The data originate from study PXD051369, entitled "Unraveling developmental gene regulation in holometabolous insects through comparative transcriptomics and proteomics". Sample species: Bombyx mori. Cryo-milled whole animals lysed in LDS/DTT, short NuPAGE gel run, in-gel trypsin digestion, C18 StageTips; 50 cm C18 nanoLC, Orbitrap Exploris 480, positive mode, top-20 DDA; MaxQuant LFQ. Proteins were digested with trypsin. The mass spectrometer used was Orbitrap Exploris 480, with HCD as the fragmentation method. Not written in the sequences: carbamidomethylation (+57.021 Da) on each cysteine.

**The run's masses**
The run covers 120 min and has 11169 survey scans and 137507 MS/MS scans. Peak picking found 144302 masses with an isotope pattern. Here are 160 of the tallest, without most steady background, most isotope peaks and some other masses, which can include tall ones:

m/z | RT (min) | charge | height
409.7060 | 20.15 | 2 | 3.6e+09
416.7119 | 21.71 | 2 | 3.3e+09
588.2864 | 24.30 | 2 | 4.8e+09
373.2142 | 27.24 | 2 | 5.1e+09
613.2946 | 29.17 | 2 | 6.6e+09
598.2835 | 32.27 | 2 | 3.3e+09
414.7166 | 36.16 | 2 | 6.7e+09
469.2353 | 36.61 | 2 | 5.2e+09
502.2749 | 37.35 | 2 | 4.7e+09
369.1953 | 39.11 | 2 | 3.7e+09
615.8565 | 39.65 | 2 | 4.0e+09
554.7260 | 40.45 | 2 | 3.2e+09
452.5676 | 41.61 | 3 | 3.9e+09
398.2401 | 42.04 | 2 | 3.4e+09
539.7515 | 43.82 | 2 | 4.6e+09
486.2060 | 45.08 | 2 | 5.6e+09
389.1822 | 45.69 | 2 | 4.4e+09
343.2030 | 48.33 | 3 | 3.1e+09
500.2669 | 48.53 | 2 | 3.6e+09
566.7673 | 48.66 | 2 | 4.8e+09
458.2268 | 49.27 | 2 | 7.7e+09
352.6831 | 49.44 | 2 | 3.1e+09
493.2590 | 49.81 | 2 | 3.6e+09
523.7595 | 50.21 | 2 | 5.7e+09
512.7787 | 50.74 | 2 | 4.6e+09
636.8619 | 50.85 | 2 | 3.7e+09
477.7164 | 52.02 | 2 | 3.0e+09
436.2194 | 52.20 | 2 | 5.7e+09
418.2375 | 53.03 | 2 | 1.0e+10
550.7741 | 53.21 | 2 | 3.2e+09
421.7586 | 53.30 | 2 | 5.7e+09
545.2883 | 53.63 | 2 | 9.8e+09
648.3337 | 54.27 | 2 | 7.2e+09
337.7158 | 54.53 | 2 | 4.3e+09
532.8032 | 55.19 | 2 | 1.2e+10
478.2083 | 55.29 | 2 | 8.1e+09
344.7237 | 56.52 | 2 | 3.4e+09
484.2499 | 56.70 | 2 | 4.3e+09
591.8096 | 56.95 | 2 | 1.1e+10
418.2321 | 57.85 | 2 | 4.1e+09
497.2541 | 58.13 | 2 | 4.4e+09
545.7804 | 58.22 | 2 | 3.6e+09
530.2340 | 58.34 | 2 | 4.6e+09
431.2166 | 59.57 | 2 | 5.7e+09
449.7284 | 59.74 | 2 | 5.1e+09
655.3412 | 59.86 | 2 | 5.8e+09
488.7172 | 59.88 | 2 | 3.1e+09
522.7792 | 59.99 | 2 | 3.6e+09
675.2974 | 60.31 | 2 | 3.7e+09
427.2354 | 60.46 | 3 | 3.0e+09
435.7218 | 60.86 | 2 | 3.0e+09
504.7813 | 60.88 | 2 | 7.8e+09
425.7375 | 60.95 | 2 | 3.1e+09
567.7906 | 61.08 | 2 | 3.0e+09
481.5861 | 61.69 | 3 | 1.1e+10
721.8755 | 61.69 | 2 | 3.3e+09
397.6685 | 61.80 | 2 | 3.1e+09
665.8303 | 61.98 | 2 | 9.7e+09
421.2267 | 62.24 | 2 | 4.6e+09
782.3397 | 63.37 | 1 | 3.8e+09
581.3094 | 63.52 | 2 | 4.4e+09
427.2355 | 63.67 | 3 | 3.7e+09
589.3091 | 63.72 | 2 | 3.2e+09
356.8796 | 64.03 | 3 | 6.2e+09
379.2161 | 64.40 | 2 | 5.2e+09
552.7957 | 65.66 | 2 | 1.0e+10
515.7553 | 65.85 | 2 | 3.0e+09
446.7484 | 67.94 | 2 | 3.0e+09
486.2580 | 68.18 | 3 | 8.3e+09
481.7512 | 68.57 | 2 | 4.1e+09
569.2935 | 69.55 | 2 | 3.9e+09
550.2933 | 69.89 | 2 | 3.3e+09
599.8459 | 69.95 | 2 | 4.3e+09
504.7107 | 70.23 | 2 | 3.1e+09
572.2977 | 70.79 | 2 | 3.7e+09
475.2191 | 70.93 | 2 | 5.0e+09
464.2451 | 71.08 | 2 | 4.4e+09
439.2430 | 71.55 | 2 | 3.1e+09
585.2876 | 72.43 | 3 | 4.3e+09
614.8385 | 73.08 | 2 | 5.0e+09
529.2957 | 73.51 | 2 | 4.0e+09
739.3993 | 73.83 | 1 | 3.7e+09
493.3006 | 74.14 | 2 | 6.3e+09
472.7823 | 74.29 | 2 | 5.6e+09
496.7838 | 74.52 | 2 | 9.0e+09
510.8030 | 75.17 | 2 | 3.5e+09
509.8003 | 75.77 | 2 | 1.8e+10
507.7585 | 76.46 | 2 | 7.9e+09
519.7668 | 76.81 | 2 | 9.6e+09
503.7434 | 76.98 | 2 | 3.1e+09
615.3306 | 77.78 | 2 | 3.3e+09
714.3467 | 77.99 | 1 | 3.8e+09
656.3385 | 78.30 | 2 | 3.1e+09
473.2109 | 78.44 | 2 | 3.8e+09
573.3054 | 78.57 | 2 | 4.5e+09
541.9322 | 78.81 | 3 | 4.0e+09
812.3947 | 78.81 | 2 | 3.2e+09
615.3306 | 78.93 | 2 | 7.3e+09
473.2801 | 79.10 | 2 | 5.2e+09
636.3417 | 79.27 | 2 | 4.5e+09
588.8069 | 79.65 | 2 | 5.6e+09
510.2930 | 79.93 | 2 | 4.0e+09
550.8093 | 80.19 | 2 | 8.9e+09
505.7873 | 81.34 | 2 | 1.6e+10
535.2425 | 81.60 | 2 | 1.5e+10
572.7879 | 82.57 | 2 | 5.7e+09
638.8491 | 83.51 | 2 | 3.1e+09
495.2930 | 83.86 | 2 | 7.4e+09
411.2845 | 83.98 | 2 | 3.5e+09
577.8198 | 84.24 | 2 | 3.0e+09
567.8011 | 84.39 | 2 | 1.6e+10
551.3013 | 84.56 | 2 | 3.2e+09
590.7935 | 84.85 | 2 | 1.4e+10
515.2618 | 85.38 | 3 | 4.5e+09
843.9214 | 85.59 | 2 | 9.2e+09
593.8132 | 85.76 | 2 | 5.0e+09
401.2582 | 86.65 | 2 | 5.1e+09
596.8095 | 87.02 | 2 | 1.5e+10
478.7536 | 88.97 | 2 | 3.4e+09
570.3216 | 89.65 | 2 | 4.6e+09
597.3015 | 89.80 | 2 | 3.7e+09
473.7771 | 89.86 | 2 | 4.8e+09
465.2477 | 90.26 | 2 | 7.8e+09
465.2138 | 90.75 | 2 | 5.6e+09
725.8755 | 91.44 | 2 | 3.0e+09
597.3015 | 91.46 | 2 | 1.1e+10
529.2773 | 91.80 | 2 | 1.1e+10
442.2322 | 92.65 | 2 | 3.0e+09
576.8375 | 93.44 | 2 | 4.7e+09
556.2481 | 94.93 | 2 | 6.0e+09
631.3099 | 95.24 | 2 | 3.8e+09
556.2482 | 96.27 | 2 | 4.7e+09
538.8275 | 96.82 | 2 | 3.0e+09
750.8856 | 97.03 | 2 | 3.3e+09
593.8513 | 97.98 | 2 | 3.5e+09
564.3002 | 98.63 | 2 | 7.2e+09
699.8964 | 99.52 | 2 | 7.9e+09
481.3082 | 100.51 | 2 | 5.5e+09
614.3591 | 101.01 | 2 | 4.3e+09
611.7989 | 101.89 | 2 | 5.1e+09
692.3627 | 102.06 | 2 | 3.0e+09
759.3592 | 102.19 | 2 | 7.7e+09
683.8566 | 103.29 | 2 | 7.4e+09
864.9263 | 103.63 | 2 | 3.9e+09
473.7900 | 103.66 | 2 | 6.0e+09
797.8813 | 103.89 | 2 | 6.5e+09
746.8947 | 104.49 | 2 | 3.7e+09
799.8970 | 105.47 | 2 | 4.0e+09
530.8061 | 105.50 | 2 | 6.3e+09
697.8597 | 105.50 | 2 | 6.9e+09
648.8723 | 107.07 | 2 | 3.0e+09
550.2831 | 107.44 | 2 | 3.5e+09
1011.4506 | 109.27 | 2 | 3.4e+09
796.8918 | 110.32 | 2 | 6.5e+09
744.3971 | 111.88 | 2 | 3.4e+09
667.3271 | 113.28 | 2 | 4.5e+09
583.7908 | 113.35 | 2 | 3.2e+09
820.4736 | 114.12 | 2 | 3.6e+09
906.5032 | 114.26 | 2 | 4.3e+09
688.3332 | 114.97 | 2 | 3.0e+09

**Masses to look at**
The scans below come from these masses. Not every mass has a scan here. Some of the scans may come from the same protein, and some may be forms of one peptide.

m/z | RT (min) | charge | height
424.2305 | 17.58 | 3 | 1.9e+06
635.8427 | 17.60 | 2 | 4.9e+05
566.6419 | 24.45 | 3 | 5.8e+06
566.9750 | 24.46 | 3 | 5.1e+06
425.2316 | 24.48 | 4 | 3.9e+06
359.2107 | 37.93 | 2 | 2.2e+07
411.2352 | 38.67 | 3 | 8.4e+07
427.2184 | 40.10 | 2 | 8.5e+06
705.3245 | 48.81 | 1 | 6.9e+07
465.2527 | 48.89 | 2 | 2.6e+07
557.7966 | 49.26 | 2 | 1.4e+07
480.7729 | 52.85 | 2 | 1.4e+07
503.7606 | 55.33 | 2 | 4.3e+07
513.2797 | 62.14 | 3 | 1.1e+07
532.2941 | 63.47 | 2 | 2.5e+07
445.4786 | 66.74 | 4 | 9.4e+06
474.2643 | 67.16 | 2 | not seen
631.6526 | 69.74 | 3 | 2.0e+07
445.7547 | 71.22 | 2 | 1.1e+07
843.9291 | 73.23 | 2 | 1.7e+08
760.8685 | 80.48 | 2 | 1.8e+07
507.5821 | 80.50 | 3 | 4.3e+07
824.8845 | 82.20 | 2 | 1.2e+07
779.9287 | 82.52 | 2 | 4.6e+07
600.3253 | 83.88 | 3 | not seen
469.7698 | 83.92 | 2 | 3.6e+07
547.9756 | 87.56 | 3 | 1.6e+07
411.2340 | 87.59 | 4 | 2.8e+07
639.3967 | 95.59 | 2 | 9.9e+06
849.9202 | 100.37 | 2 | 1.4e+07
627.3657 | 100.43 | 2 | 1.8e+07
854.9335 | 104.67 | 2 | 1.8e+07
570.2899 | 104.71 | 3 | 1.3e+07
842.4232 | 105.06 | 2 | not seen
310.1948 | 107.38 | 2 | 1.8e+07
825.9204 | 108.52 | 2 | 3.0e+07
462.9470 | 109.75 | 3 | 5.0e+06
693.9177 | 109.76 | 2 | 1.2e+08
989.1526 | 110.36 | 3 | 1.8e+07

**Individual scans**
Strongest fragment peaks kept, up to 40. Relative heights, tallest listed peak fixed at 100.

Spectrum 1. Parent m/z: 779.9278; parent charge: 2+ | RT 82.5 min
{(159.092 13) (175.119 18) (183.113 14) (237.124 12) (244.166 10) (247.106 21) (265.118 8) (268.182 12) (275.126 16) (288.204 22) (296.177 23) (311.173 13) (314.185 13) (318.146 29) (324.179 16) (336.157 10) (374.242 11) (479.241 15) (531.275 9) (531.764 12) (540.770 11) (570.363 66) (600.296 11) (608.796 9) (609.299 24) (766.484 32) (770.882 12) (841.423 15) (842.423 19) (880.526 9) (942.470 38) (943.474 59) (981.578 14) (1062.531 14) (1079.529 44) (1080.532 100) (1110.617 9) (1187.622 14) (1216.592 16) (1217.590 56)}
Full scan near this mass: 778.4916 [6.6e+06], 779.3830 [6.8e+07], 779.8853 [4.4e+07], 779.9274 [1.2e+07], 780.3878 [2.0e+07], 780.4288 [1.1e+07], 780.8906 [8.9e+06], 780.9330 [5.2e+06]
Ion assignments:
237.124: a2
247.106: b2-18
265.118: b2
311.173: internal-NPV
318.146: b3-18
336.157: b3
374.242: y3
570.363: y5
766.484: y7
880.526: y8
981.578: y9
1110.617: y10
Candidate sequences:
1. YTALETNPVPVNLK (very high)
Source protein: Bifunctional glutamate/proline--tRNA ligase (A0A8R2HP68)

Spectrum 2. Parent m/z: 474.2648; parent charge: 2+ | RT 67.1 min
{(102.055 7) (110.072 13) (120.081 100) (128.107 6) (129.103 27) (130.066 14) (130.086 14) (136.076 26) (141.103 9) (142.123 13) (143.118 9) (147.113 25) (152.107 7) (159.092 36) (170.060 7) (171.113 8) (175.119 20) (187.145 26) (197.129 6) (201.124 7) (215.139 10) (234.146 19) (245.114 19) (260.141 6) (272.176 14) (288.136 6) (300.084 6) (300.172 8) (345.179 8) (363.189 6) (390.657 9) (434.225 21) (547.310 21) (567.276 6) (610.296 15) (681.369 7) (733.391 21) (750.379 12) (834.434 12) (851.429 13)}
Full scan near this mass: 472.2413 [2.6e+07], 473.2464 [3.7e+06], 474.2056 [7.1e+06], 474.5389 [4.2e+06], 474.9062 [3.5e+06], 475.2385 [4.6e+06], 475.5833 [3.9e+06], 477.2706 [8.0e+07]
Ion assignments:
102.055: immonium E
129.103: y1-18
130.086: y1-17
147.113: y1
159.092: immonium W
187.145: a2
197.129: b2-18
215.139: b2
234.146: y2
345.179: y3-18
363.189: y3
434.225: y4
547.310: y5
733.391: y6
834.434: y7
Candidate sequences:
1. LTWLAESK (very high)
Source protein: Bifunctional glutamate/proline--tRNA ligase (A0A8R2HP68)

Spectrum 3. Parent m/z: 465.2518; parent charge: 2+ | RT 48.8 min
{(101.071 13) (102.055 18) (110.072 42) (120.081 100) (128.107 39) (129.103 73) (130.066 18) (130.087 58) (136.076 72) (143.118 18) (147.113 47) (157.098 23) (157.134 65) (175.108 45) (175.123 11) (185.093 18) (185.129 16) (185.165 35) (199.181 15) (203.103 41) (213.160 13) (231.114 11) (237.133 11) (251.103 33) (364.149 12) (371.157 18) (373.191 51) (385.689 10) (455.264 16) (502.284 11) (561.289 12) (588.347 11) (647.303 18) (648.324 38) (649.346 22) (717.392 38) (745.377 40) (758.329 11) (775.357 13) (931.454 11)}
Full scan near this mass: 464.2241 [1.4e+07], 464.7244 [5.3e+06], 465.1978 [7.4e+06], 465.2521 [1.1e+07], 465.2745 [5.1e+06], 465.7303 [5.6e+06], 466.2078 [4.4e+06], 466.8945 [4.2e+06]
Ion assignments:
129.103: y1-18
130.087: y1-17
147.113: y1
157.134: a2
185.129: b2
371.157: internal-PSDA
373.191: y7^2+
561.289: y5
648.324: y6
745.377: y7
Candidate sequences:
1. ALPSDALDK (very high)
Source protein: Bifunctional glutamate/proline--tRNA ligase (A0A8R2HP68)

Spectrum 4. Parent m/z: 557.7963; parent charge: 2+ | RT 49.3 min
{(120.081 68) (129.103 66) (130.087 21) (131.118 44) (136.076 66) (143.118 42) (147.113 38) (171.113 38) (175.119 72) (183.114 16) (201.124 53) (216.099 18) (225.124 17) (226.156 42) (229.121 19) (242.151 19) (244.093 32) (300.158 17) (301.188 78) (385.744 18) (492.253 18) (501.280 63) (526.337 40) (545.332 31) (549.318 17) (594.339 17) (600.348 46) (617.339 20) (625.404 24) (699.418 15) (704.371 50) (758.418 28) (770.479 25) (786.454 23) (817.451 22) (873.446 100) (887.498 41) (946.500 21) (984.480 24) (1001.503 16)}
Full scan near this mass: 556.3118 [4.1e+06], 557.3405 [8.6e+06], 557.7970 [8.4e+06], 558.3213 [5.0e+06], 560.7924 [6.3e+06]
Ion assignments:
175.119: y1
225.124: b2-17
242.151: b2
492.253: y8-18^2+
758.418: y6
873.446: y7
984.480: y8-17
1001.503: y8
Candidate sequences:
1. LQDNNELLR (very high)
Source protein: Fadd (E9JEH5)

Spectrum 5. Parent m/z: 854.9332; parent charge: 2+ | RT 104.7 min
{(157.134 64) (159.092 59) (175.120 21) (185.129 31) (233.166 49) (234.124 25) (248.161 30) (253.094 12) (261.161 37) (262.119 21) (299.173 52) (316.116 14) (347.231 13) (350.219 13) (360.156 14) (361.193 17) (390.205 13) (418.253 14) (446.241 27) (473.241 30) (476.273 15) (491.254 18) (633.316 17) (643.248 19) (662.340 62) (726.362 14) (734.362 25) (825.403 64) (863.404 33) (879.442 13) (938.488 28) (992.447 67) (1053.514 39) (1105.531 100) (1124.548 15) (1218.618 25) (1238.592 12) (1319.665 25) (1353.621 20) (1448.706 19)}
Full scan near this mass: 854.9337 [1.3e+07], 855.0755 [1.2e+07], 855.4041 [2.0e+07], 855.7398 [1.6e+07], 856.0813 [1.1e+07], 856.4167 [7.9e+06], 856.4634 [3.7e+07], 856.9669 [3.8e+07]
Ion assignments:
159.092: immonium W
175.120: y1
233.166: a2
261.161: b2
390.205: b3
473.241: b4-18
491.254: b4
633.316: y5
734.362: y6
863.404: y7
992.447: y8
1105.531: y9
1218.618: y10
1319.665: y11
1448.706: y12
Candidate sequences:
1. LFETIIEETGTNWR (very high)
Source protein: Fadd (E9JEH5)

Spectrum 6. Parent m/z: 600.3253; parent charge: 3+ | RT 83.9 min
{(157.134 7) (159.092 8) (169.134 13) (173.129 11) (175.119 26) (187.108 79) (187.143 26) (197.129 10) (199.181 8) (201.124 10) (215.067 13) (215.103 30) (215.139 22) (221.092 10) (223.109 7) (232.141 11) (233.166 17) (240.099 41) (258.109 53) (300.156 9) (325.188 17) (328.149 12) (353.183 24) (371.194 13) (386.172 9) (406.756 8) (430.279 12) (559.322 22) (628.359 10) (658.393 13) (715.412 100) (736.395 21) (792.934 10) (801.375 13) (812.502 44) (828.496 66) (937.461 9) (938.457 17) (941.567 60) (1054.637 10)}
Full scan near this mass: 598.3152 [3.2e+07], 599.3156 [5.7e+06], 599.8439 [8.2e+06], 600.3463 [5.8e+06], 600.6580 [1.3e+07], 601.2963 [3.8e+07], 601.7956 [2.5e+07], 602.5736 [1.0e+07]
Ion assignments:
175.119: y1
187.108: a2
215.103: b2
300.156: internal-EVA
406.756: y7^2+
628.359: y11^2+
736.395: y13^2+
792.934: y14^2+
812.502: y7
1054.637: y9
Candidate sequences:
1. DVLSENSIEPLKEVAR (high)
Source protein: Fadd (E9JEH5)

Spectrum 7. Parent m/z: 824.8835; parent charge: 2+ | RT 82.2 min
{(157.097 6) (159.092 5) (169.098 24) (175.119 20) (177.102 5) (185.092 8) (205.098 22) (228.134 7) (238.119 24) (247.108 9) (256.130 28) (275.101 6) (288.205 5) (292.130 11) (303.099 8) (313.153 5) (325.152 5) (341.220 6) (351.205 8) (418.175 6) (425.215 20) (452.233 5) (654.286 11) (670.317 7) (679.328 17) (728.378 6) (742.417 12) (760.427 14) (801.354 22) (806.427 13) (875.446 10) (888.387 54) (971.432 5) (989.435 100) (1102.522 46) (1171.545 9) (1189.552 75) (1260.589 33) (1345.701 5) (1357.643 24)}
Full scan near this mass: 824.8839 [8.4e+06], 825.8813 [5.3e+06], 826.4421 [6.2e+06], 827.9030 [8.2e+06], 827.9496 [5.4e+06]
Ion assignments:
157.097: internal-SP-28
169.098: internal-PA
175.119: y1
177.102: a2
185.092: internal-SP
205.098: b2
238.119: internal-SPA-18
256.130: internal-SPA
292.130: b3
313.153: internal-GSPA
425.215: y3
654.286: y5
670.317: y12-18^2+
679.328: y12^2+
801.354: y6
888.387: y7
971.432: y8-18
989.435: y8
1102.522: y9
1171.545: y10-18
1189.552: y10
1260.589: y11
1357.643: y12
Candidate sequences:
1. FGSPASLTSFNDSYR (very high)
Source protein: C2H2-type domain-containing protein (101738779, A0A8R1WHU4)

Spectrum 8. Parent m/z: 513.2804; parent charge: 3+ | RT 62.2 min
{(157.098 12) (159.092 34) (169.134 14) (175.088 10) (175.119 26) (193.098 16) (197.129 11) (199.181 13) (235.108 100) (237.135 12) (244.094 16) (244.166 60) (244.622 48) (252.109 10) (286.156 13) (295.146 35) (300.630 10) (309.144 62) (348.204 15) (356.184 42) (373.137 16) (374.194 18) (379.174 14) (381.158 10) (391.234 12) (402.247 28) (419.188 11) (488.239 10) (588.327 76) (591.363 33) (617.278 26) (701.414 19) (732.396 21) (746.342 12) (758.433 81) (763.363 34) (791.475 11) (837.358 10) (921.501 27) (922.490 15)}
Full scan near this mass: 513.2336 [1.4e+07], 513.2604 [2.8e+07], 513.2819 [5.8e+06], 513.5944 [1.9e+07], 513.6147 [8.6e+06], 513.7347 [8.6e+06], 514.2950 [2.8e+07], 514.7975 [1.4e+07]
Ion assignments:
157.098: b2
244.166: y2
348.204: internal-PLH
588.327: y11-18^2+
591.363: y5
732.396: y14-17^2+
791.475: y7
Candidate sequences:
1. GVTSDSSLTVPLHPK (moderate)
Source protein: Bifunctional glutamate/proline--tRNA ligase (A0A8R2HP68), if the peptide is right
Likely co-fragmented peptide: HVHNEYGLWNLR (3+, m/z 513.26): y1 175.119, b2 237.135, b3 374.194, y3 402.247, b4 488.239, b5 617.278, y5 701.414, y6 758.433, b7 837.358

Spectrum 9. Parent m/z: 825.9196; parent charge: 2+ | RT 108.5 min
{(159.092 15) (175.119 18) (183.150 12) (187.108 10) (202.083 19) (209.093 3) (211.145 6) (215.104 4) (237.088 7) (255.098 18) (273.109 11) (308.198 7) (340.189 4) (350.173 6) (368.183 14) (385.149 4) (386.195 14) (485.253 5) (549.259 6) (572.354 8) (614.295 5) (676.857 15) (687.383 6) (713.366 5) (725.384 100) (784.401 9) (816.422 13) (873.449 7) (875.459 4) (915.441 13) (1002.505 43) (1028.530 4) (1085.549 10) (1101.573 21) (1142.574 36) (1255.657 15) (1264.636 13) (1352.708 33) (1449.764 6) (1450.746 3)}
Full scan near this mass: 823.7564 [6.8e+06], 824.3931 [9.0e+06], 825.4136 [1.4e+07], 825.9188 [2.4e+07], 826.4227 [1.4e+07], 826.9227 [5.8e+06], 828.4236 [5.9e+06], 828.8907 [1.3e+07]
Ion assignments:
175.119: y1
183.150: internal-PL-28
202.083: b2
211.145: internal-PL
308.198: internal-PPL
485.253: y3
614.295: y4
676.857: y12^2+
713.366: y5
725.384: y13^2+
784.401: y6
915.441: y7
1028.530: y8
1085.549: y9
1142.574: y10
1255.657: y11
1352.708: y12
1449.764: y13
Candidate sequences:
1. SNPPLGGLMAVEFYR (very high)
Source protein: Bifunctional glutamate/proline--tRNA ligase (A0A8R2HP68)

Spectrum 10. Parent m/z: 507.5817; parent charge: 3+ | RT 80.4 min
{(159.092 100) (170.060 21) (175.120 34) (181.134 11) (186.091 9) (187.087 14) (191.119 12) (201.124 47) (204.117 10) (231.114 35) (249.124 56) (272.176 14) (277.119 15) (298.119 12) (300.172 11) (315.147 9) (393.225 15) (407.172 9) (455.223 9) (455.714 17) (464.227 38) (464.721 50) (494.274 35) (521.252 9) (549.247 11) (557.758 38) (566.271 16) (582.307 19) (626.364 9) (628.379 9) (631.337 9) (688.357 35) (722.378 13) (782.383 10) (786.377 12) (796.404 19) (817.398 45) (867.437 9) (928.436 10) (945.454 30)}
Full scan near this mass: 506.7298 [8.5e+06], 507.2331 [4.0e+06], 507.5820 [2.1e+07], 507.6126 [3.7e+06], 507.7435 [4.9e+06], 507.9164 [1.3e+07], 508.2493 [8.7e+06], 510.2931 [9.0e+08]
Ion assignments:
159.092: immonium W
175.120: y1
249.124: a2
272.176: internal-LW-28
277.119: b2
300.172: internal-LW
315.147: internal-WQ
393.225: y3
464.227: y8-18^2+
464.721: y8-17^2+
494.274: y4
557.758: y9-17^2+
566.271: y9^2+
631.337: y5
688.357: y6
817.398: y7
928.436: y8-17
945.454: y8
Candidate sequences:
1. EFLWQEGHTAFR (very high)
Source protein: Bifunctional glutamate/proline--tRNA ligase (A0A8R2HP68)

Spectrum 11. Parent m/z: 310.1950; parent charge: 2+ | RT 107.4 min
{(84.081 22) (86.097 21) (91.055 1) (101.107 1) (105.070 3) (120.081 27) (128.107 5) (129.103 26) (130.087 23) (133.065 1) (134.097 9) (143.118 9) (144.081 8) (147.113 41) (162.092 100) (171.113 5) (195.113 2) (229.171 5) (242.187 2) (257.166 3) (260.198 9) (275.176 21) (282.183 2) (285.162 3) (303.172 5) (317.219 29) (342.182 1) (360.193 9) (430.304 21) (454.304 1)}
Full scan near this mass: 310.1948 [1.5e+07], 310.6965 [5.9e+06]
Ion assignments: nothing assigned
Candidate sequences: none found

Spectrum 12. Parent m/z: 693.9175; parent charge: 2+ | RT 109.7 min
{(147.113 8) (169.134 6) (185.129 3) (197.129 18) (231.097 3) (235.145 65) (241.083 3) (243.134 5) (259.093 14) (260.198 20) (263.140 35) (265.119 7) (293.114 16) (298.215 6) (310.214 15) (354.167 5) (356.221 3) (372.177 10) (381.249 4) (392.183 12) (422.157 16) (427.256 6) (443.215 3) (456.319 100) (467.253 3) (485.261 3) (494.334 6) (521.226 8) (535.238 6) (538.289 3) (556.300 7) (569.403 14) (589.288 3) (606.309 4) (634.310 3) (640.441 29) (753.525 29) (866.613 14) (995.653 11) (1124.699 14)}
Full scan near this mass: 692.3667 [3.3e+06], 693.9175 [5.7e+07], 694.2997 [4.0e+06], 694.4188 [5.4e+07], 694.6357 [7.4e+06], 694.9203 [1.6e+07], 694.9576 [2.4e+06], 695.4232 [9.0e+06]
Ion assignments:
147.113: y1
169.134: internal-PV-28
185.129: internal-LA
197.129: internal-PV
231.097: internal-EE-28
235.145: a2
241.083: internal-EE-18
243.134: internal-EL
259.093: internal-EE
260.198: y2
263.140: b2
265.119: internal-YE-28
293.114: internal-YE
298.215: internal-LLA
310.214: internal-IPV
354.167: internal-EEL-18
356.221: internal-ELL
372.177: internal-EEL
381.249: internal-AIPV
392.183: b3
422.157: internal-YEE
427.256: internal-ELLA
456.319: y4
485.261: internal-EELL
521.226: b4
535.238: internal-YEEL
569.403: y5
634.310: b5
640.441: y6
753.525: y7
866.613: y8
995.653: y9
1124.699: y10
Candidate sequences:
1. VYEELLAIPVIK (very high)
Source protein: Bifunctional glutamate/proline--tRNA ligase (A0A8R2HP68)

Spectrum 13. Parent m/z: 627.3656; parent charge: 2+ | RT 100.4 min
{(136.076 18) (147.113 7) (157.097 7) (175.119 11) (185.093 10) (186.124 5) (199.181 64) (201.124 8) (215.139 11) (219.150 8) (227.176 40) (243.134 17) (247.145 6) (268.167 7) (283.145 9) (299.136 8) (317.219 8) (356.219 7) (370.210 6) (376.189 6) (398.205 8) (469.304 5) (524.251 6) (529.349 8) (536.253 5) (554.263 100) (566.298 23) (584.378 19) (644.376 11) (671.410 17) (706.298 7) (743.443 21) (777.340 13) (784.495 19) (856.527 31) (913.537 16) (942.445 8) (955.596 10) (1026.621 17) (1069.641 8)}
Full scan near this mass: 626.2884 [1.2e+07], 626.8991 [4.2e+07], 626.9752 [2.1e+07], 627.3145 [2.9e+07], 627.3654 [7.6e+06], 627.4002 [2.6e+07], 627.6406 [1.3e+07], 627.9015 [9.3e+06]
Ion assignments:
157.097: a2
175.119: y1
185.093: b2
299.136: b3
370.210: a4
398.205: b4
529.349: y4
644.376: y5
743.443: y6
856.527: y7
955.596: y8
1069.641: y9
Candidate sequences:
1. SPNVLVDLIQR (very high)
Source protein: non-specific serine/threonine protein kinase (A0A8R2DMF8)
Likely co-fragmented peptide: LILELSPAVVAK (2+, m/z 626.90): y1 147.113, b2 227.176, y3 317.219, b4 469.304, y6 584.378, y7 671.410, y8 784.495, y9 913.537, y10 1026.621

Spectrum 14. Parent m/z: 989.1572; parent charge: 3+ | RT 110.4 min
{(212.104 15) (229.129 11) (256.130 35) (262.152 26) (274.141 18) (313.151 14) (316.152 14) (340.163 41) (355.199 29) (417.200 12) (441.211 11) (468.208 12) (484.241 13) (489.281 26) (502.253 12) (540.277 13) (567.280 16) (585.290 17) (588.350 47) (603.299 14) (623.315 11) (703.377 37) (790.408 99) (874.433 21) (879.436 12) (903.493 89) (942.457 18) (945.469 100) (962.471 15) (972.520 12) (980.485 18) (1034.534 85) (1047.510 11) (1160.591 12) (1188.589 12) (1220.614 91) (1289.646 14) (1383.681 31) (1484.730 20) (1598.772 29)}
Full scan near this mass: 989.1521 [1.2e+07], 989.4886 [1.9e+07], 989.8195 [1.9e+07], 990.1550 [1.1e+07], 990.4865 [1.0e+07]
Ion assignments: nothing assigned
Candidate sequences: none found

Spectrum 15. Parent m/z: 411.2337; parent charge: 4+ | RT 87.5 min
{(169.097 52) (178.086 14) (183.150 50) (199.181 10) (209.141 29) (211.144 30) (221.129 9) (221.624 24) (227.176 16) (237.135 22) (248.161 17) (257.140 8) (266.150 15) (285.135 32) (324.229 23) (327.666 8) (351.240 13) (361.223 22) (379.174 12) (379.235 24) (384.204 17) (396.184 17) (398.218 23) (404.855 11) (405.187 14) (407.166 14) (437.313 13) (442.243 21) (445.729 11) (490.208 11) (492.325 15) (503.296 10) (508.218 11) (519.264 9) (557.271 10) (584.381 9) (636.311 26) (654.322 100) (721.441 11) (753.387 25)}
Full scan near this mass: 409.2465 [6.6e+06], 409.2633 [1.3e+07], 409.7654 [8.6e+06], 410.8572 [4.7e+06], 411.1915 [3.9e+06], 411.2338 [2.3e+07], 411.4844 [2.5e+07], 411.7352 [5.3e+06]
Ion assignments:
169.097: b2
183.150: internal-PL-28
199.181: internal-LL-28
209.141: internal-HV-28
211.144: internal-PL
221.624: y4^2+
227.176: internal-LL
237.135: internal-HV
248.161: y2
257.140: internal-FH-28
266.150: b3
285.135: internal-FH
324.229: internal-PLL
327.666: y6^2+
351.240: a4
361.223: b4-18
379.235: b4
384.204: y10^3+
398.218: internal-LFH
407.166: internal-PDGH
437.313: internal-PLLL
442.243: y4
445.729: y8^2+
492.325: b5
508.218: internal-PDGHT
519.264: y9^2+
557.271: y5
584.381: internal-PLLLF
636.311: y6-18
654.322: y6
721.441: internal-PLLLFH
753.387: y7
Candidate sequences:
1. PAPLLLFHVPDGHTK (very high)
Source protein: Bifunctional glutamate/proline--tRNA ligase (A0A8R2HP68)

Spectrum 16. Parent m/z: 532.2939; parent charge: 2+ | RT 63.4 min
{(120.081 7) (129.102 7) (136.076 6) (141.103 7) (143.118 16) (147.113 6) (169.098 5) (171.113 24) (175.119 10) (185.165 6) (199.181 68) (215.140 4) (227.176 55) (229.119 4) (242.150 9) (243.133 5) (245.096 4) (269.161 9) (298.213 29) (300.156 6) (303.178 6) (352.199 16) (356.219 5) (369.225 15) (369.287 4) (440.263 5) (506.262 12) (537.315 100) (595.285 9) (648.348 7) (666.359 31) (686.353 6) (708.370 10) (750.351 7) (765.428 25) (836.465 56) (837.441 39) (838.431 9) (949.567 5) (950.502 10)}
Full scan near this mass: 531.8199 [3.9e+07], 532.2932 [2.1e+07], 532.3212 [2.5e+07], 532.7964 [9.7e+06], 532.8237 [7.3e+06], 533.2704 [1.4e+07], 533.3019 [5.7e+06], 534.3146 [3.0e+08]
Ion assignments:
136.076: immonium Y
175.119: y1
199.181: a2
227.176: b2
303.178: y2
356.219: b3
595.285: y4
708.370: y5
950.502: y7
Candidate sequences:
1. ILEIYEQR (very high)
Source protein: Fadd (E9JEH5)
Likely co-fragmented peptide: LLAVEPAPPR (2+, m/z 531.82): b3 298.213, y3 369.225, y4 440.263, y5 537.315, y6 666.359, y7 765.428, y8 836.465

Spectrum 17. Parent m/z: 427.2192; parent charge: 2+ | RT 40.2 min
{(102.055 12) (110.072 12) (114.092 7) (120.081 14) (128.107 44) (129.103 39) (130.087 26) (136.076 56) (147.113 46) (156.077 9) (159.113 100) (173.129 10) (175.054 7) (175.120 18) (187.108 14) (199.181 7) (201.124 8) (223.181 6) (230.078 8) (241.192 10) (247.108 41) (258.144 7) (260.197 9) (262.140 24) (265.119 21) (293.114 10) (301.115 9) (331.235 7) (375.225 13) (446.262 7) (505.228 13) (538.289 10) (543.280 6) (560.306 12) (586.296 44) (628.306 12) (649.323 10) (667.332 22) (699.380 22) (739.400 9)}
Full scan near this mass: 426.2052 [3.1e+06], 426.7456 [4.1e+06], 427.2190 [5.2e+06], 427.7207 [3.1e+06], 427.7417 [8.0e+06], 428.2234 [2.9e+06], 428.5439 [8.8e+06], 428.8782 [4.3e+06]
Ion assignments:
102.055: immonium E
129.103: y1-18
130.087: y1-17
136.076: immonium Y
147.113: y1
159.113: a2
187.108: b2
262.140: y2
265.119: internal-EY-28
293.114: internal-EY
375.225: y3
538.289: y4
649.323: y5-18
667.332: y5
Candidate sequences:
1. SVEYLDK (very high)
Source protein: Bifunctional glutamate/proline--tRNA ligase (A0A8R2HP68)

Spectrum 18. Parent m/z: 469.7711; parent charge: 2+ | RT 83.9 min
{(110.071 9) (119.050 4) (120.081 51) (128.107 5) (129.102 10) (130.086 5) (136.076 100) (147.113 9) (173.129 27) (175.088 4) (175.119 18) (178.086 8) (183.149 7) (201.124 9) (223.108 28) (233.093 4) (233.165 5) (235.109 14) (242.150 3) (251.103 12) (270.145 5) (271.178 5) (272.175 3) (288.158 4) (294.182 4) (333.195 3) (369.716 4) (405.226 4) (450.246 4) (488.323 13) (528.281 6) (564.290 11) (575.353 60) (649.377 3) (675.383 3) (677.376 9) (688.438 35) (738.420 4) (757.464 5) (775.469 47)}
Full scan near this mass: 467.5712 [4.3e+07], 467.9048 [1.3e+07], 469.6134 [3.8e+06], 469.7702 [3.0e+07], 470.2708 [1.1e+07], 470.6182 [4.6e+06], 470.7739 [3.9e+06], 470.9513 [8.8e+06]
Ion assignments:
136.076: immonium Y
173.129: internal-SI-28
175.119: y1
201.124: internal-SI
223.108: a2
233.093: b2-18
251.103: b2
270.145: internal-SIS-18
271.178: y2-17
288.158: internal-SIS
488.323: y4
575.353: y5
688.438: y6
757.464: y7-18
775.469: y7
Candidate sequences:
1. YSISSLLR (high)
Source protein: C2H2-type domain-containing protein (101738779, A0A8R1WHU4)

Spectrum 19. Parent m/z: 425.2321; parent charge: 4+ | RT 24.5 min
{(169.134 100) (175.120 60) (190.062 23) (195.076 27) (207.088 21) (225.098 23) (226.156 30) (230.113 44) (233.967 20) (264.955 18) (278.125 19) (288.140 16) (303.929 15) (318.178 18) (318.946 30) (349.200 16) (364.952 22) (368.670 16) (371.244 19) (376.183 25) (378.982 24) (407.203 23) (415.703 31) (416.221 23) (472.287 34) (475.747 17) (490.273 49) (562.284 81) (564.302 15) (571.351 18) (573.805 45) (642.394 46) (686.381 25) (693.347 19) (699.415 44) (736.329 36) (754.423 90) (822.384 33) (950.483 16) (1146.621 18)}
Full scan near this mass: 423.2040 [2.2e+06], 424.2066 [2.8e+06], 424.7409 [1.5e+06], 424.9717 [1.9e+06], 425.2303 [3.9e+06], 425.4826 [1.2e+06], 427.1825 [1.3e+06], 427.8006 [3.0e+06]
Ion assignments:
230.113: b2
475.747: y9^2+
490.273: y14^3+
564.302: y6
573.805: y11^2+
686.381: y13^2+
693.347: y7
822.384: y8
950.483: y9
1146.621: y11
Candidate sequences:
1. TQPPKPVKEESSSGVK (high)
Source protein: Bifunctional glutamate/proline--tRNA ligase (A0A8R2HP68)

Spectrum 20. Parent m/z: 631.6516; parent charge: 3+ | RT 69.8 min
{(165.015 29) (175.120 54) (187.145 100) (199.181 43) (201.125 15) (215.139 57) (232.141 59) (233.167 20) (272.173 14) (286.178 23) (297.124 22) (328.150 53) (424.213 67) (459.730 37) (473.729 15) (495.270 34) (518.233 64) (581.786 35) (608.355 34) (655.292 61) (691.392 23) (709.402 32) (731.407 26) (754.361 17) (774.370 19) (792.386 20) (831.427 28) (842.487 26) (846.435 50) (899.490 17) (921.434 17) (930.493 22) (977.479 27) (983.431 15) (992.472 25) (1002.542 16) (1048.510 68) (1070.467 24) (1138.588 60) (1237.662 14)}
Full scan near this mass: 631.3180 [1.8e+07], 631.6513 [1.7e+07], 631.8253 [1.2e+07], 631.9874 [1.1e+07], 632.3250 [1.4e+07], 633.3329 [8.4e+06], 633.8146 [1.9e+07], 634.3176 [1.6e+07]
Ion assignments: nothing assigned
Candidate sequences: no confident match

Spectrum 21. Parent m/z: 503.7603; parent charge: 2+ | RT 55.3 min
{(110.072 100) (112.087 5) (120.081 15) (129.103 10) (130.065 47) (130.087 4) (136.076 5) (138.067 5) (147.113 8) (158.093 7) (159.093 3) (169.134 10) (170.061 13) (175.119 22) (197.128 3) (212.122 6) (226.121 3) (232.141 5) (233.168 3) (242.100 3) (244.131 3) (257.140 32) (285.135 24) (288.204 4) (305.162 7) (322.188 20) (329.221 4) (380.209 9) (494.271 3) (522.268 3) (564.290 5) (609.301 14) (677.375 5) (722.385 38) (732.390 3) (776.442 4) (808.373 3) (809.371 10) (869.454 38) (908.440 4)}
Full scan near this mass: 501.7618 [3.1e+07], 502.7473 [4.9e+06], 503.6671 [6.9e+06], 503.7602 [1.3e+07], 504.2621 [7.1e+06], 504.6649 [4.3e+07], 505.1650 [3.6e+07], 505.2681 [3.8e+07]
Ion assignments:
110.072: immonium H
112.087: immonium R-17
120.081: immonium F
158.093: y1-17
175.119: y1
257.140: a2
285.135: b2
305.162: y2-17
322.188: y2
380.209: b3-18
522.268: y4
609.301: y5
722.385: y6
869.454: y7
Candidate sequences:
1. HFLSAEFR (very high)
Source protein: Bifunctional glutamate/proline--tRNA ligase (A0A8R2HP68)

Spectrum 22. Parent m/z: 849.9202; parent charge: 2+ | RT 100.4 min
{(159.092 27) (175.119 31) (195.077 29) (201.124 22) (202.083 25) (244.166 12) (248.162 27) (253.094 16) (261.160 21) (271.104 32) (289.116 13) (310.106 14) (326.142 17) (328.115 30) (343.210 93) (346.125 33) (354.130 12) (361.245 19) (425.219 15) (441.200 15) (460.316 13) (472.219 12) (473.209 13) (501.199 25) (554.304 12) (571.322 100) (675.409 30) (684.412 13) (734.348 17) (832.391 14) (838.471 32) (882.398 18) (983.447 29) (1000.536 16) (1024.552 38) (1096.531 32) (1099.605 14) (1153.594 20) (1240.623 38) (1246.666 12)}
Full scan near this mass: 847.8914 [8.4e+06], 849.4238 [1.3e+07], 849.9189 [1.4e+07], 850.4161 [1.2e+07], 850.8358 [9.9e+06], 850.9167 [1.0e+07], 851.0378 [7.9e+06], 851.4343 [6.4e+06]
Ion assignments:
159.092: immonium W
248.162: y2
328.115: b3-18
346.125: b3
361.245: y3
441.200: b4-18
460.316: y4
675.409: y6
838.471: y7
1024.552: y8
1153.594: y9
1240.623: y10
Candidate sequences:
1. ETDLSEWYSQVITK (very high)
Source protein: Bifunctional glutamate/proline--tRNA ligase (A0A8R2HP68)

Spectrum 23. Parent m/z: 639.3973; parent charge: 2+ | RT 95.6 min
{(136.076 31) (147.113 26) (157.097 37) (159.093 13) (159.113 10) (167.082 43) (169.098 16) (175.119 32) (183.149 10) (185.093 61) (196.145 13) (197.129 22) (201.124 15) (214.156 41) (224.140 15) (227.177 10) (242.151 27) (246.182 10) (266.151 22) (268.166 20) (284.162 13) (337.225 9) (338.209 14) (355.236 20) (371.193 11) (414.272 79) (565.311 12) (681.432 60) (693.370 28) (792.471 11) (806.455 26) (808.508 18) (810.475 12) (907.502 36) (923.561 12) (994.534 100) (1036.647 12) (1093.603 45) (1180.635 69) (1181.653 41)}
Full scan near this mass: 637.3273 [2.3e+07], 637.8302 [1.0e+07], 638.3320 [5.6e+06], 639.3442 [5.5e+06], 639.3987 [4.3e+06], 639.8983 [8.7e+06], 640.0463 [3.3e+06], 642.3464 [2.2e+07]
Ion assignments:
147.113: y1
214.156: a2
224.140: b2-18
242.151: b2
246.182: y2
268.166: internal-PGI
337.225: b3-18
338.209: b3-17
355.236: b3
414.272: y4
681.432: y7
792.471: y8-18
810.475: y8
923.561: y9
1036.647: y10
Candidate sequences:
1. QLLLEPGIPAVK (very high)
Source protein: Ras GTPase-activating protein 1 (A0A8R2GBA6)

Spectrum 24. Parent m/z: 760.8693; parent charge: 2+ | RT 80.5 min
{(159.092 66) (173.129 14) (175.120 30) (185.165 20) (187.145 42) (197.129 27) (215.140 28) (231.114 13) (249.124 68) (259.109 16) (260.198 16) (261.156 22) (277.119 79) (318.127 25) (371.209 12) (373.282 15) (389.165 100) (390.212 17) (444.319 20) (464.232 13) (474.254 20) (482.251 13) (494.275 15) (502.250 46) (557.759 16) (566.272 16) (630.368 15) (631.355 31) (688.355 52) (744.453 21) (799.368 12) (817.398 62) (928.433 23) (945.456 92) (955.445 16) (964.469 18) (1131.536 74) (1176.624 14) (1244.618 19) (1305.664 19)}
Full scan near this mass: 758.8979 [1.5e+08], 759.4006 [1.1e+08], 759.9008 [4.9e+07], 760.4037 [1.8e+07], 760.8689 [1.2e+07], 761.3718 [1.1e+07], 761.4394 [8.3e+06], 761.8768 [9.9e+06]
Same neutral mass as scan 10, in a different charge state and at about the same time. The peaks in common include that scan's b2, y1, y4, y6, y7, y8 and y9^2+.
Ion assignments:
159.092: immonium W
175.120: y1
249.124: a2
259.109: b2-18
277.119: b2
464.232: y8-18^2+
494.275: y4
557.759: y9-17^2+
566.272: y9^2+
688.355: y6
817.398: y7
928.433: y8-17
945.456: y8
1131.536: y9
1244.618: y10
Candidate sequences:
1. EFLWQEGHTAFR (very high)
Source protein: Bifunctional glutamate/proline--tRNA ligase (A0A8R2HP68)

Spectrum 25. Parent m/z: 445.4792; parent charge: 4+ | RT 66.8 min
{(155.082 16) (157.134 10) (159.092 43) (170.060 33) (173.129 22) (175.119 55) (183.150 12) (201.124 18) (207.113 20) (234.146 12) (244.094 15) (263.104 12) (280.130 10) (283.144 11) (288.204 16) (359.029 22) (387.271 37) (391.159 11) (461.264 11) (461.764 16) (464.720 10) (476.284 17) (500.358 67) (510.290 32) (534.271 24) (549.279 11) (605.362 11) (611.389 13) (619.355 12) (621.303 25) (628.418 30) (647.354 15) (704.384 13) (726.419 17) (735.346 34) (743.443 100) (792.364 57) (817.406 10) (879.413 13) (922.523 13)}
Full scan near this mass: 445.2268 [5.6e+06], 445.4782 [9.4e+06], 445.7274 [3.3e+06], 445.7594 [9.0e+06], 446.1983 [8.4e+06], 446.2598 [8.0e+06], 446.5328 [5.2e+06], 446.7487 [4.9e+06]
Ion assignments:
159.092: immonium W
175.119: y1
288.204: y2
476.284: y4
726.419: y6
Candidate sequences:
1. MWDHPITATHISTLR (moderate)

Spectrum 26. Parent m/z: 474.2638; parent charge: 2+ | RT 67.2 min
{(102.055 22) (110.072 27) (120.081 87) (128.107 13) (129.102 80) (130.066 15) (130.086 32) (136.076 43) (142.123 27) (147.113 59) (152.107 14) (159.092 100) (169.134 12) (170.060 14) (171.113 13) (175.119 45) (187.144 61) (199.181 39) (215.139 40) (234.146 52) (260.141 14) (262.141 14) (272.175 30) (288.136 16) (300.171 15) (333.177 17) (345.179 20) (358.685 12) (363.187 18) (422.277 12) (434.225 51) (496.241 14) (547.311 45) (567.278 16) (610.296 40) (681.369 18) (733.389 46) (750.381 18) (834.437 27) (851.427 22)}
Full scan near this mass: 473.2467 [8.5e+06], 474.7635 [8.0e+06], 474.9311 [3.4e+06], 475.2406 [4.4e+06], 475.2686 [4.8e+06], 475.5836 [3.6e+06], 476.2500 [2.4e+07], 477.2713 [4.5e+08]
Same precursor as scan 2 and at about the same time. Shared peaks include that scan's b2, y1, y2, y3, y4, y5, y6 and y7.
Ion assignments:
102.055: immonium E
129.102: y1-18
130.086: y1-17
147.113: y1
159.092: immonium W
187.144: a2
215.139: b2
234.146: y2
260.141: internal-TW-28
272.175: internal-WL-28
288.136: internal-TW
300.171: internal-WL
345.179: y3-18
358.685: y6-17^2+
363.187: y3
434.225: y4
547.311: y5
733.389: y6
834.437: y7
Candidate sequences:
1. LTWLAESK (very high)
Source protein: Bifunctional glutamate/proline--tRNA ligase (A0A8R2HP68)

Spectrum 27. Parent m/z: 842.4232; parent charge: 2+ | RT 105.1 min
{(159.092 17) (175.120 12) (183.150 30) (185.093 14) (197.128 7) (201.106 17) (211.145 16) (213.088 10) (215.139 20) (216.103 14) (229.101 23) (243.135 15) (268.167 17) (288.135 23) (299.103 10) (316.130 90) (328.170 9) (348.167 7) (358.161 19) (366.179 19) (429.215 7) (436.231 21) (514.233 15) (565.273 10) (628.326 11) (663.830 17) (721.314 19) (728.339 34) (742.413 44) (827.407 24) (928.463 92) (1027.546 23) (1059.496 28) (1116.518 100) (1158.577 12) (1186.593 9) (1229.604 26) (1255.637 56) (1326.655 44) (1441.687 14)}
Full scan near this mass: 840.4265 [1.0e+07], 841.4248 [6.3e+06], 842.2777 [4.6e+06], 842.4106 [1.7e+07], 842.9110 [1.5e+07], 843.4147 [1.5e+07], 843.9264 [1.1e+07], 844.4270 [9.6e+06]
Ion assignments:
159.092: immonium W
288.135: a2
316.130: b2
328.170: internal-PMV
429.215: b3
436.231: y8^2+
514.233: internal-PMVGE
628.326: y12^2+
742.413: y7
1027.546: y10
1158.577: y11
1255.637: y12
Candidate sequences:
1. WEIPMVGEPELANAK (very high)
Source protein: Bifunctional glutamate/proline--tRNA ligase (A0A8R2HP68)
Likely co-fragmented peptide: LEDPLGMTVYEGFGR (2+, m/z 842.41): y1 175.120, b2 243.135, b3 358.161, y5 565.273, y6 728.339, y7 827.407, y9 1059.496, y10 1116.518, y11 1229.604, y12 1326.655, y13 1441.687

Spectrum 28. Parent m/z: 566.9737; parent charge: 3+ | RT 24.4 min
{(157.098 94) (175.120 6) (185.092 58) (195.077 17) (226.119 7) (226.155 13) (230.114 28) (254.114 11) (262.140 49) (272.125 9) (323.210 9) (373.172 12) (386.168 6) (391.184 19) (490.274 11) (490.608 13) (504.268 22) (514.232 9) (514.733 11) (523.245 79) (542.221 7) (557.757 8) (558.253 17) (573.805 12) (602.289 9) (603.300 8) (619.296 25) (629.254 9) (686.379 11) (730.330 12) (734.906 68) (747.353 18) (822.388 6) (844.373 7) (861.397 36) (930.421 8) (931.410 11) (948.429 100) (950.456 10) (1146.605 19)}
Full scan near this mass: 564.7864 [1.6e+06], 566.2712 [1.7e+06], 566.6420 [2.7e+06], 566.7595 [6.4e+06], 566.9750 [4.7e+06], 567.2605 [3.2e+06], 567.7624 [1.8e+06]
Ion assignments:
230.114: b2
490.274: y14^3+
490.608: y14^3+ iso1
573.805: y11^2+
686.379: y13^2+
734.906: y14^2+
822.388: y8
1146.605: y11
Candidate sequences:
1. TQPPKPVKEESSSGVK with an M+1 precursor (moderate)
Source protein: Bifunctional glutamate/proline--tRNA ligase (A0A8R2HP68), if the peptide is right

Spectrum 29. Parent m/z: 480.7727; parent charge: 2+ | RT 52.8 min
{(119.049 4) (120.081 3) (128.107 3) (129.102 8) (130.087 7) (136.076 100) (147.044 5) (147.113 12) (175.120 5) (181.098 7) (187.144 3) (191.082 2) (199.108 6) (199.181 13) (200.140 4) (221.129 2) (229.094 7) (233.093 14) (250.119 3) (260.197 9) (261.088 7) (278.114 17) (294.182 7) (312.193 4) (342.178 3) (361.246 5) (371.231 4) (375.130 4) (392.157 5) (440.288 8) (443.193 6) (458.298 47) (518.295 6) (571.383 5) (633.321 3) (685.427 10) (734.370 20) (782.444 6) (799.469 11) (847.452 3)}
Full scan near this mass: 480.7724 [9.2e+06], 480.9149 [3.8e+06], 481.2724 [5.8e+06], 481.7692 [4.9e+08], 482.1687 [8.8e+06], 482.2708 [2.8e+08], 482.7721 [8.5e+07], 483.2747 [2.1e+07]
Ion assignments:
175.120: y1
199.181: a2
518.295: y4
633.321: y5
734.370: y6
847.452: y7
Candidate sequences:
1. IITDTLER (high)
Source protein: Biogenesis of lysosome-related organelles complex 1 subunit 1 (692814, Q2F697)
Likely co-fragmented peptide: YNNIPTIK (2+, m/z 481.77): y1 147.113, y2 260.197, b2 278.114, y3 361.246, b3 392.157, y4 458.298, y5 571.383, y6 685.427, y7 799.469

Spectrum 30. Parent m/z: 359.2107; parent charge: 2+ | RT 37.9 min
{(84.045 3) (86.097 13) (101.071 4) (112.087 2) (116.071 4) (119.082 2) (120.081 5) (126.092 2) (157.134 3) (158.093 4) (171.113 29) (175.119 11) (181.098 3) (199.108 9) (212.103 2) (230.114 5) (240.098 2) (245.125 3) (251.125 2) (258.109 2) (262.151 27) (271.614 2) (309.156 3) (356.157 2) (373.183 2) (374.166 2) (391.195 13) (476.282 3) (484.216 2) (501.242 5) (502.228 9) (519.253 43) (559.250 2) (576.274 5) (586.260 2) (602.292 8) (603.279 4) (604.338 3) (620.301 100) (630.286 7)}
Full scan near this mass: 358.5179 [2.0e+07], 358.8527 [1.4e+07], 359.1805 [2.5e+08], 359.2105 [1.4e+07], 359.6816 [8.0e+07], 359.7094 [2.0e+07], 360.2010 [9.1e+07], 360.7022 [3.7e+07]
Ion assignments: nothing assigned
Candidate sequences: no peptide assigned

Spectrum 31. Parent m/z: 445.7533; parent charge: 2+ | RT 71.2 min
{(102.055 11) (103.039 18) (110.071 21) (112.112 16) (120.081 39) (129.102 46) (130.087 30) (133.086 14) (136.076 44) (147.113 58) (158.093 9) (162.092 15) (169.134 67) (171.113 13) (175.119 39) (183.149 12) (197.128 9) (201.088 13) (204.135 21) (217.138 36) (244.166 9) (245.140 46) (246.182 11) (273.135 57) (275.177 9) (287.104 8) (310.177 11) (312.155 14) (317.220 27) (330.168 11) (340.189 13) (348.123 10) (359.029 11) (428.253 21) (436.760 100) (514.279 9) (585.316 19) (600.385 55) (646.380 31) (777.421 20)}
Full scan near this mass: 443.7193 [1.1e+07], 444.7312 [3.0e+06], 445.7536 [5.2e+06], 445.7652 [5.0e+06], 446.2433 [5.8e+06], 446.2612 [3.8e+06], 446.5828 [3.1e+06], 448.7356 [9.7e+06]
Ion assignments:
129.102: y1-18
130.087: y1-17
147.113: y1
204.135: y2
217.138: a2
312.155: internal-DTI-18
317.220: y3
330.168: internal-DTI
348.123: internal-MDT
646.380: y6
777.421: y7
Candidate sequences:
1. LMDTILGK (very high)
Source protein: C2H2-type domain-containing protein (101738779, A0A8R1WHU4)

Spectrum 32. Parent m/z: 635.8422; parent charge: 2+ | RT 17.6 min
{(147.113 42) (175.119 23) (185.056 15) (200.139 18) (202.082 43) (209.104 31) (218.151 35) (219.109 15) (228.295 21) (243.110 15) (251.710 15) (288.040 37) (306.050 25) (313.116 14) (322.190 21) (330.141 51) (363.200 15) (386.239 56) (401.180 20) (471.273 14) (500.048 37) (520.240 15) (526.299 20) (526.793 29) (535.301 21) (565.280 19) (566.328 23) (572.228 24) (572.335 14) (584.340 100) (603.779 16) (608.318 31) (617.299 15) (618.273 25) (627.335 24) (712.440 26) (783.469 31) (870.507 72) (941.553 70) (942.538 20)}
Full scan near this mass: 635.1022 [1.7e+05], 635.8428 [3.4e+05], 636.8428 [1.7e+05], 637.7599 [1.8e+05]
Ion assignments:
147.113: y1
185.056: b2-17
200.139: y2-18
202.082: b2
218.151: y2
243.110: internal-NQ
313.116: b3-17
330.141: b3
386.239: y4
401.180: b4
471.273: y10^2+
526.299: y11-18^2+
526.793: y11-17^2+
535.301: y11^2+
566.328: y6-18
584.340: y6
627.335: p-17^2+
712.440: y7
783.469: y8
870.507: y9
941.553: y10
Candidate sequences:
1. SNQASAKPTPAAK (very high)
Source protein: Bifunctional glutamate/proline--tRNA ligase (A0A8R2HP68)

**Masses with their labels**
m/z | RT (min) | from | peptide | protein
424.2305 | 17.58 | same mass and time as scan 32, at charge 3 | SNQASAKPTPAAK | Bifunctional glutamate/proline--tRNA ligase (A0A8R2HP68)
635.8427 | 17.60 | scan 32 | SNQASAKPTPAAK | Bifunctional glutamate/proline--tRNA ligase (A0A8R2HP68)
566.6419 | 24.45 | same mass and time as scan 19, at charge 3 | TQPPKPVKEESSSGVK | Bifunctional glutamate/proline--tRNA ligase (A0A8R2HP68)
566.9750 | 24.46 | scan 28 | TQPPKPVKEESSSGVK with an M+1 precursor (uncertain) | Bifunctional glutamate/proline--tRNA ligase (A0A8R2HP68), if the peptide is right
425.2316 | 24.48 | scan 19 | TQPPKPVKEESSSGVK | Bifunctional glutamate/proline--tRNA ligase (A0A8R2HP68)
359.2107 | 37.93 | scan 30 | not assigned | -
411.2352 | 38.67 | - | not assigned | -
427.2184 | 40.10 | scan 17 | SVEYLDK | Bifunctional glutamate/proline--tRNA ligase (A0A8R2HP68)
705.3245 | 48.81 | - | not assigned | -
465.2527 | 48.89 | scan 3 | ALPSDALDK | Bifunctional glutamate/proline--tRNA ligase (A0A8R2HP68)
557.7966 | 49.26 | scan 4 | LQDNNELLR | Fadd (E9JEH5)
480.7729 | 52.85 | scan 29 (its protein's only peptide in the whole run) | IITDTLER | Biogenesis of lysosome-related organelles complex 1 subunit 1 (Q2F697) (rests on one peptide)
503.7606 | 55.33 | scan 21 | HFLSAEFR | Bifunctional glutamate/proline--tRNA ligase (A0A8R2HP68)
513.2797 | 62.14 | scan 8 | GVTSDSSLTVPLHPK (uncertain) | Bifunctional glutamate/proline--tRNA ligase (A0A8R2HP68), if the peptide is right
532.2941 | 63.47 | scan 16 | ILEIYEQR | Fadd (E9JEH5)
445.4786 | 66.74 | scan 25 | MWDHPITATHISTLR (uncertain) | -
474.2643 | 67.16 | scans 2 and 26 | LTWLAESK | Bifunctional glutamate/proline--tRNA ligase (A0A8R2HP68)
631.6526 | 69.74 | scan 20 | not assigned | -
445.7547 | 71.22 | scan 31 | LMDTILGK | C2H2-type domain-containing protein (A0A8R1WHU4)
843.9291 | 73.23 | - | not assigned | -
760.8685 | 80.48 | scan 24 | EFLWQEGHTAFR | Bifunctional glutamate/proline--tRNA ligase (A0A8R2HP68)
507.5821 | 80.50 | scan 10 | EFLWQEGHTAFR | Bifunctional glutamate/proline--tRNA ligase (A0A8R2HP68)
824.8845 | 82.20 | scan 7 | FGSPASLTSFNDSYR | C2H2-type domain-containing protein (A0A8R1WHU4)
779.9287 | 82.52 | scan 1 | YTALETNPVPVNLK | Bifunctional glutamate/proline--tRNA ligase (A0A8R2HP68)
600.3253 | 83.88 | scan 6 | DVLSENSIEPLKEVAR | Fadd (E9JEH5)
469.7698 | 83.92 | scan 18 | YSISSLLR | C2H2-type domain-containing protein (A0A8R1WHU4)
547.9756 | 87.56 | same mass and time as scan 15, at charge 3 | PAPLLLFHVPDGHTK | Bifunctional glutamate/proline--tRNA ligase (A0A8R2HP68)
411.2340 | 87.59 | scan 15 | PAPLLLFHVPDGHTK | Bifunctional glutamate/proline--tRNA ligase (A0A8R2HP68)
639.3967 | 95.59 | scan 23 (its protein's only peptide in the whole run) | QLLLEPGIPAVK | Ras GTPase-activating protein 1 (A0A8R2GBA6) (rests on one peptide)
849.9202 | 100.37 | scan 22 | ETDLSEWYSQVITK | Bifunctional glutamate/proline--tRNA ligase (A0A8R2HP68)
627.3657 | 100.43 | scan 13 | SPNVLVDLIQR | non-specific serine/threonine protein kinase (A0A8R2DMF8)
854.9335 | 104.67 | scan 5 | LFETIIEETGTNWR | Fadd (E9JEH5)
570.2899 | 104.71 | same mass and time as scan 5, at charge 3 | LFETIIEETGTNWR | Fadd (E9JEH5)
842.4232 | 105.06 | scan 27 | WEIPMVGEPELANAK | Bifunctional glutamate/proline--tRNA ligase (A0A8R2HP68)
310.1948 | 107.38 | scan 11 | not assigned | -
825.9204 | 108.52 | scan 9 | SNPPLGGLMAVEFYR | Bifunctional glutamate/proline--tRNA ligase (A0A8R2HP68)
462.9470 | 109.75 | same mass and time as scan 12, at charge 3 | VYEELLAIPVIK | Bifunctional glutamate/proline--tRNA ligase (A0A8R2HP68)
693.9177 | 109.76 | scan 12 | VYEELLAIPVIK | Bifunctional glutamate/proline--tRNA ligase (A0A8R2HP68)
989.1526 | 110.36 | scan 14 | not assigned | -

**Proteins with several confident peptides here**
- Scans 1, 2, 3, 9, 10, 12, 15, 17, 19, 21, 22, 24, 26, 27 and 32: 13 peptides of Bifunctional glutamate/proline--tRNA ligase (A0A8R2HP68). These scans cover residues 9-23, 93-99, 160-168, 513-526, 613-620, 657-671, 700-714, 1003-1015, 1019-1034, 1046-1059, 1087-1094, 1191-1202 and 1221-1232 of its 1541 residues. Scans 8 and 28 may belong here too.
- Scans 4, 5, 6 and 16: 4 peptides of Fadd (E9JEH5). These scans cover residues 61-76, 78-86, 137-150 and 180-187 of its 221 residues.
- Scans 7, 18 and 31: 3 peptides of C2H2-type domain-containing protein (101738779, A0A8R1WHU4). These scans cover residues 301-308, 332-339 and 426-440 of its 518 residues.